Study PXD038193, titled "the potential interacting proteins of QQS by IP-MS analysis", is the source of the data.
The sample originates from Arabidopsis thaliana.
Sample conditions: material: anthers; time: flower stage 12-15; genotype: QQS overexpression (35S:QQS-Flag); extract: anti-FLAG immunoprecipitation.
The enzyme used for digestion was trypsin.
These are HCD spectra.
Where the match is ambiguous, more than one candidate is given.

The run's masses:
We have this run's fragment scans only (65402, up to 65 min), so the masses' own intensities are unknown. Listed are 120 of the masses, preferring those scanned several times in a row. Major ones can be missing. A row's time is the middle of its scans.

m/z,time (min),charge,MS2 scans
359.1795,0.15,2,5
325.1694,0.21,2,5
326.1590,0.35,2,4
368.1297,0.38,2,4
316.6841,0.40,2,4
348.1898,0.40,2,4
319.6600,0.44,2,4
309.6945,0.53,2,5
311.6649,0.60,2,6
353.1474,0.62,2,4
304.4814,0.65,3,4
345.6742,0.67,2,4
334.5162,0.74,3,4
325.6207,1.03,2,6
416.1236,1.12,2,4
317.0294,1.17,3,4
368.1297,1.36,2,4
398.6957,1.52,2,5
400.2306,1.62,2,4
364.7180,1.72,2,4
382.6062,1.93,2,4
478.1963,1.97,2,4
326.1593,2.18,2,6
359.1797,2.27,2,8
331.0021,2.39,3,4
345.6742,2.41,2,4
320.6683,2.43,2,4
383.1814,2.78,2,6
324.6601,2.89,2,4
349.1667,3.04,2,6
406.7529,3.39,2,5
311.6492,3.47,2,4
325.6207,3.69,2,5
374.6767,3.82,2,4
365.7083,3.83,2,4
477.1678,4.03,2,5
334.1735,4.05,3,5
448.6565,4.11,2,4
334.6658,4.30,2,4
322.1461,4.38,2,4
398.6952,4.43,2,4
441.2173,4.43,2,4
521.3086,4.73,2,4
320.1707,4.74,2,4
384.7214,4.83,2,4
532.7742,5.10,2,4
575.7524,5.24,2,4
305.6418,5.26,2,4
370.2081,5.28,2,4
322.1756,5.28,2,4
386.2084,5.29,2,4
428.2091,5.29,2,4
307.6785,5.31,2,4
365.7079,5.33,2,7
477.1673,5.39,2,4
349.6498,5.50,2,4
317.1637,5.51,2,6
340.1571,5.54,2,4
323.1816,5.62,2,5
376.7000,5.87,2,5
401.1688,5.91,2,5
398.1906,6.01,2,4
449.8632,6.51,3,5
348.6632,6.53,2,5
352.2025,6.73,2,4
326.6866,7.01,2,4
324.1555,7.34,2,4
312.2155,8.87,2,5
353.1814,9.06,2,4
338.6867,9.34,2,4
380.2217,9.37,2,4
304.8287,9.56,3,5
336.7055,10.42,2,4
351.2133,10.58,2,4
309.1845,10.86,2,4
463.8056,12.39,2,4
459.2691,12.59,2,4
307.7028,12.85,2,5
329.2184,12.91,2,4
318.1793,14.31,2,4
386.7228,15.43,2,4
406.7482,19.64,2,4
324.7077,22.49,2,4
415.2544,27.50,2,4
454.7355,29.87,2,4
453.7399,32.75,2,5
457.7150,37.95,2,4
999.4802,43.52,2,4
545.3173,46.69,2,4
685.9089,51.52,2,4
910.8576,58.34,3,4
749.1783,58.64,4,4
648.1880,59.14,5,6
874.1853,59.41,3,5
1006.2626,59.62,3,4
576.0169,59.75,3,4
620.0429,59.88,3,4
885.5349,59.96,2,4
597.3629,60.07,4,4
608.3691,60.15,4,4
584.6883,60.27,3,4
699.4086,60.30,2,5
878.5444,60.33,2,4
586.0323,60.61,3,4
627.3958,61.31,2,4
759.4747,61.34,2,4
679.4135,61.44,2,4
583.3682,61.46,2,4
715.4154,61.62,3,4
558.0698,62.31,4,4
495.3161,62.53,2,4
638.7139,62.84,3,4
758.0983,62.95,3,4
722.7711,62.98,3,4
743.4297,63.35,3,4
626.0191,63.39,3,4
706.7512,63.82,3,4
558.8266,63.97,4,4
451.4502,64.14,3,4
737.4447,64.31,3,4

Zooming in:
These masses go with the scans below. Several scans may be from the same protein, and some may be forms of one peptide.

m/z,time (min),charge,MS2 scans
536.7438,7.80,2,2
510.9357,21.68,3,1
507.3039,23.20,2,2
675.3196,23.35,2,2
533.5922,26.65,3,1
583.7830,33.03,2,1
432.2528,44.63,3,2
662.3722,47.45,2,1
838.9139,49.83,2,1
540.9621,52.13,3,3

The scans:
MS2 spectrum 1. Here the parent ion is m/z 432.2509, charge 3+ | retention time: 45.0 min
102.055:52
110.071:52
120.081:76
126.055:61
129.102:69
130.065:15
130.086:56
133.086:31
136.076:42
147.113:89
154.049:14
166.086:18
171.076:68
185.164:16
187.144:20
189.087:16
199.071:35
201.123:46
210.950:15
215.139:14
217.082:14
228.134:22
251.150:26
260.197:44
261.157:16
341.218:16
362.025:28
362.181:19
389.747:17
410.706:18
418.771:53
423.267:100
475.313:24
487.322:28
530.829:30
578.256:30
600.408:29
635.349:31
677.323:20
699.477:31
Assignments:
mz,ion
147.113,y_1+
129.102,y_1-H2O+
130.086,y_1-NH3+
418.771,y_7++
102.055,a_1+
110.071,imm H
260.197,y_2+
199.071,b_2-H2O+
699.477,y_6+
530.829,y_9-H2O++
578.256,b_5-H2O+
600.408,y_5+
487.322,y_4+
251.150,int(LH)
475.313,y_8++
228.134,int(LN)
677.323,b_6-H2O+
187.144,y_3++
341.218,int(LNL)
189.087,a_2+
217.082,b_2+
Best match: ESELHVLNLLK
Confidence: 0.99

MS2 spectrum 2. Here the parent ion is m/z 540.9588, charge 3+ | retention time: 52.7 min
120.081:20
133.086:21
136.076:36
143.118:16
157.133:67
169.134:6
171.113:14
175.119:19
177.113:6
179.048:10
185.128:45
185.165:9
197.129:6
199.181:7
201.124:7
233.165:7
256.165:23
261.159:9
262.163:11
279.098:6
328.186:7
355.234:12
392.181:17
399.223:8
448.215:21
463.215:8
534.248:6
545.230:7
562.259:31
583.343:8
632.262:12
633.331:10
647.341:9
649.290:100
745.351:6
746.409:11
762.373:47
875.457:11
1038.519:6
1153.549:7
Assignments:
mz,ion
649.290,y_6+
157.133,a_2+
762.373,y_7+
185.128,b_2+
136.076,imm Y
562.259,y_5+
256.165,b_3+
448.215,y_4+
175.119,y_1+
392.181,int(IDY)
143.118,int(AV-CO)
171.113,int(AV)
355.234,b_4+
632.262,y_6-NH3+
746.409,b_7+
875.457,y_8+
399.223,int(AVID)
583.343,b_6+
1153.549,y_10+
201.124,int(IS)
328.186,int(VID)
545.230,y_5-NH3+
279.098,int(DY)
745.351,y_7-NH3+
1038.519,y_9+
Best match: ALAVIDYLISNGSER
Confidence: 0.99

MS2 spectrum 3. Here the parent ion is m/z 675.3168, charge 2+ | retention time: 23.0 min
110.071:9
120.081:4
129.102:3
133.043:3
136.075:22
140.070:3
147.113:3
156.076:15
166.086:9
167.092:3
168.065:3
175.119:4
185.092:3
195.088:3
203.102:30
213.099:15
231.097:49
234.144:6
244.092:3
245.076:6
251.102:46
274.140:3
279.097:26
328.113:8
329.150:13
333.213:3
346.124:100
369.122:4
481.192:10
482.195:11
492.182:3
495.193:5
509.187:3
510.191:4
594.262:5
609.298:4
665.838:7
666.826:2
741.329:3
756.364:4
Assignments:
mz,ion
156.076,y_1+
213.099,y_2+
110.071,imm H
495.193,b_4+
594.262,b_5+
120.081,imm F
609.298,y_6+
756.364,y_7+
195.088,y_2-H2O+
741.329,b_6+
244.092,b_2+
Best match: NENHVFPDAIGH
Confidence: 0.85
Other candidates: something else, 0.15

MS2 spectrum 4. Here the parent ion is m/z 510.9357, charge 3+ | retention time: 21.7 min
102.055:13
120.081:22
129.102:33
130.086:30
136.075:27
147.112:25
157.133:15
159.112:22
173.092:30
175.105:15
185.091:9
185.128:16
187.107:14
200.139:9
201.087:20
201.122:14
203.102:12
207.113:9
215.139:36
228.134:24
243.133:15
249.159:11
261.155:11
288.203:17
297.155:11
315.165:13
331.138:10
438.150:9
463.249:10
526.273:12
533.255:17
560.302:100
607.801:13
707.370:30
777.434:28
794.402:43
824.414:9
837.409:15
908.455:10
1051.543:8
Assignments:
mz,ion
129.102,y_1-H2O+
130.086,y_1-NH3+
136.075,imm Y
147.112,y_1+
228.134,int(GAV)
533.255,y_5+
175.105,a_2+
607.801,y_11++
203.102,b_2+
526.273,y_10++
185.091,b_2-H2O+
824.414,y_7+
1051.543,y_10+
Best match: TTLYGAVYKPDSSK selected as M+1
Confidence: 0.90

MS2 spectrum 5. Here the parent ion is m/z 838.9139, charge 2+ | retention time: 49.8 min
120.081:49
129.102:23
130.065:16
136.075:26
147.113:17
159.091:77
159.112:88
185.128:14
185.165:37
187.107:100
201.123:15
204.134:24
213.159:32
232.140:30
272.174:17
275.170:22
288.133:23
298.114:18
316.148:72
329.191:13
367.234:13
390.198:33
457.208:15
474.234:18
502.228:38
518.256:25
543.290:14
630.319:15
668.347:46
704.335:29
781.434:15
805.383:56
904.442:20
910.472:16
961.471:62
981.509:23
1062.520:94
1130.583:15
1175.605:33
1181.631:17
Assignments:
mz,ion
187.107,b_2+
1062.520,y_10+
159.112,a_2+
159.091,imm W
316.148,b_3+
961.471,y_9+
805.383,y_7+
502.228,b_4+
390.198,y_4+
1175.605,y_11+
704.335,y_6+
518.256,y_5+
204.134,y_2+
288.133,int(TW)
129.102,y_1-H2O+
275.170,y_3+
474.234,a_4+
147.113,y_1+
201.123,int(VT)
Best match: SVEWLTGVTWQDAGK
Confidence: 0.99

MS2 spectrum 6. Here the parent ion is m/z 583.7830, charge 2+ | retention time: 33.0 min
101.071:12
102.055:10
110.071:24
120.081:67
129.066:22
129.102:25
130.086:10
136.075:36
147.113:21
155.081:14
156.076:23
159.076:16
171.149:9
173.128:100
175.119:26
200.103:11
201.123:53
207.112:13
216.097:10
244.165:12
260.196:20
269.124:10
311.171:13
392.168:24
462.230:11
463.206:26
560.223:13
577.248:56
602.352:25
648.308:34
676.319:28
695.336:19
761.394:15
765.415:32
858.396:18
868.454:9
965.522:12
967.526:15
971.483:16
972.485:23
Assignments:
mz,ion
120.081,imm F
648.308,y_5+
175.119,y_1+
761.394,y_6+
462.230,y_4+
102.055,imm E
Best match: GSGGFIWASER
Confidence: 0.90

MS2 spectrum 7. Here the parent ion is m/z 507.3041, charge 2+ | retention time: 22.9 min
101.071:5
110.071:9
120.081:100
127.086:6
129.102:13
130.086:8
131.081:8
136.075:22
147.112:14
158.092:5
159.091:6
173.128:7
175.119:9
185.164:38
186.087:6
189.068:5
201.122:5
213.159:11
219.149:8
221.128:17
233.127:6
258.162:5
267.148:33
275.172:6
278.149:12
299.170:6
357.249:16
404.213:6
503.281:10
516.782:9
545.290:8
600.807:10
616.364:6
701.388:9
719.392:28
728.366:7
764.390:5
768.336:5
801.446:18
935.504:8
Assignments:
mz,ion
185.164,a_2+
801.446,y_8+
147.112,y_1+
129.102,y_1-H2O+
213.159,b_2+
503.281,y_5+
130.086,y_1-NH3+
275.172,y_3+
404.213,y_4+
299.170,int(NAL)
616.364,y_6+
Best match: LVNALVEAGK
Confidence: 0.99

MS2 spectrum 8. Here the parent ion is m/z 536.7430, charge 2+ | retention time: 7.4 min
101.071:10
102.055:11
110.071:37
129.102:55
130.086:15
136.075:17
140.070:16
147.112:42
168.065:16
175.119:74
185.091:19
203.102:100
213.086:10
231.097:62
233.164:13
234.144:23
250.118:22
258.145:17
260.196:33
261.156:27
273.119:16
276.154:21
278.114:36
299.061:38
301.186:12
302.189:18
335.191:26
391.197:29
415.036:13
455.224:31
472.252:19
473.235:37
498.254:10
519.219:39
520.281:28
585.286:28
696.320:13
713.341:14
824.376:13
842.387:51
Assignments:
mz,ion
203.102,a_2+
231.097,b_2+
129.102,y_1-H2O+
842.387,y_7+
147.112,y_1+
585.286,y_5+
335.191,y_3+
234.144,y_2+
136.075,imm Y
130.086,y_1-NH3+
713.341,y_6+
696.320,y_6-NH3+
824.376,y_7-H2O+
102.055,imm E
498.254,y_4+
101.071,imm Q
213.086,b_2-H2O+
Best match: TEEQSYTSK
Confidence: 0.99

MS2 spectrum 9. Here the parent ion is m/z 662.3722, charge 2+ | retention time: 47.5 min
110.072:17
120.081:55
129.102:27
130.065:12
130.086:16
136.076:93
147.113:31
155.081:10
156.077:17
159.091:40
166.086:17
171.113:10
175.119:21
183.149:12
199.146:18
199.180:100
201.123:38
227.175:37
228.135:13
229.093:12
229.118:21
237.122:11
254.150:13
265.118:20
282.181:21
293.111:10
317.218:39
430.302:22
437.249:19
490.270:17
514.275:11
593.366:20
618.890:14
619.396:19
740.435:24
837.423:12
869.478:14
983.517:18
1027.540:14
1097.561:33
Assignments:
mz,ion
199.180,a_2+
136.076,imm Y
120.081,imm F
317.218,y_3+
227.175,b_2+
1097.561,y_9+
147.113,y_1+
129.102,y_1-H2O+
740.435,y_6+
430.302,y_4+
593.366,y_5+
437.249,b_4-H2O+
983.517,y_8+
130.086,y_1-NH3+
869.478,y_7+
228.135,int(LN)
229.093,int(NN)
171.113,int(IG)
Best match: LLNNEFYIGLK
Confidence: 0.99

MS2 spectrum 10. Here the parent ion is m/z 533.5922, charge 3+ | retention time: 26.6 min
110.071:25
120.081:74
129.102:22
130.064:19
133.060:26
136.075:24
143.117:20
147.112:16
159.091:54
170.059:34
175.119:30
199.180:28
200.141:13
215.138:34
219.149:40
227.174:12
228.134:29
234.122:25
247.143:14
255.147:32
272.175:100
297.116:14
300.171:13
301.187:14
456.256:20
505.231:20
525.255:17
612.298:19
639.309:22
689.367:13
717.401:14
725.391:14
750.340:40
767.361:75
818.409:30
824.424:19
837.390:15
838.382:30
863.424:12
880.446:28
Assignments:
mz,ion
272.175,y_2+
120.081,imm F
255.147,y_2-NH3+
175.119,y_1+
110.071,imm H
234.122,a_2+
456.256,y_4+
505.231,y_9++
Best match: NFVDIHDSVDSPPR selected as M+1
Confidence: 0.30
Other candidates: something else, 0.70

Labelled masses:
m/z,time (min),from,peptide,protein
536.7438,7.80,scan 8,TEEQSYTSK,EPSIN1
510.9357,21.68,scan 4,TTLYGAVYKPDSSK selected as M+1,MOP9.8
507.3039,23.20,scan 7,LVNALVEAGK,MOP9.8
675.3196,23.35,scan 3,NENHVFPDAIGH,Bet v I/Major latex protein domain-containing protein (A0A178V4S8)
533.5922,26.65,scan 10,NFVDIHDSVDSPPR selected as M+1 (only a guess),"MOP9.8, if the peptide is right"
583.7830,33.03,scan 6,GSGGFIWASER,MOP9.8
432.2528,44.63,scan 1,ESELHVLNLLK,MOP9.8
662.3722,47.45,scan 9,LLNNEFYIGLK,NADP-ME3
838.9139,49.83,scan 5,SVEWLTGVTWQDAGK,LHCB4.1
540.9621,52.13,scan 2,ALAVIDYLISNGSER,EPSIN1

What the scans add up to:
- Scans 1, 4, 6 and 7: 4 peptides of Dipeptidyl peptidase IV-like protein (MOP9.8, Q9FNF6). These scans cover residues 157-167, 348-358, 504-517 and 702-711 of its 746 residues. Scan 10 may belong here too.
- Scans 2 and 8: 2 peptides of Clathrin interactor EPSIN 1 (EPSIN1, Q8VY07). These scans cover residues 85-99 and 218-226 of its 560 residues.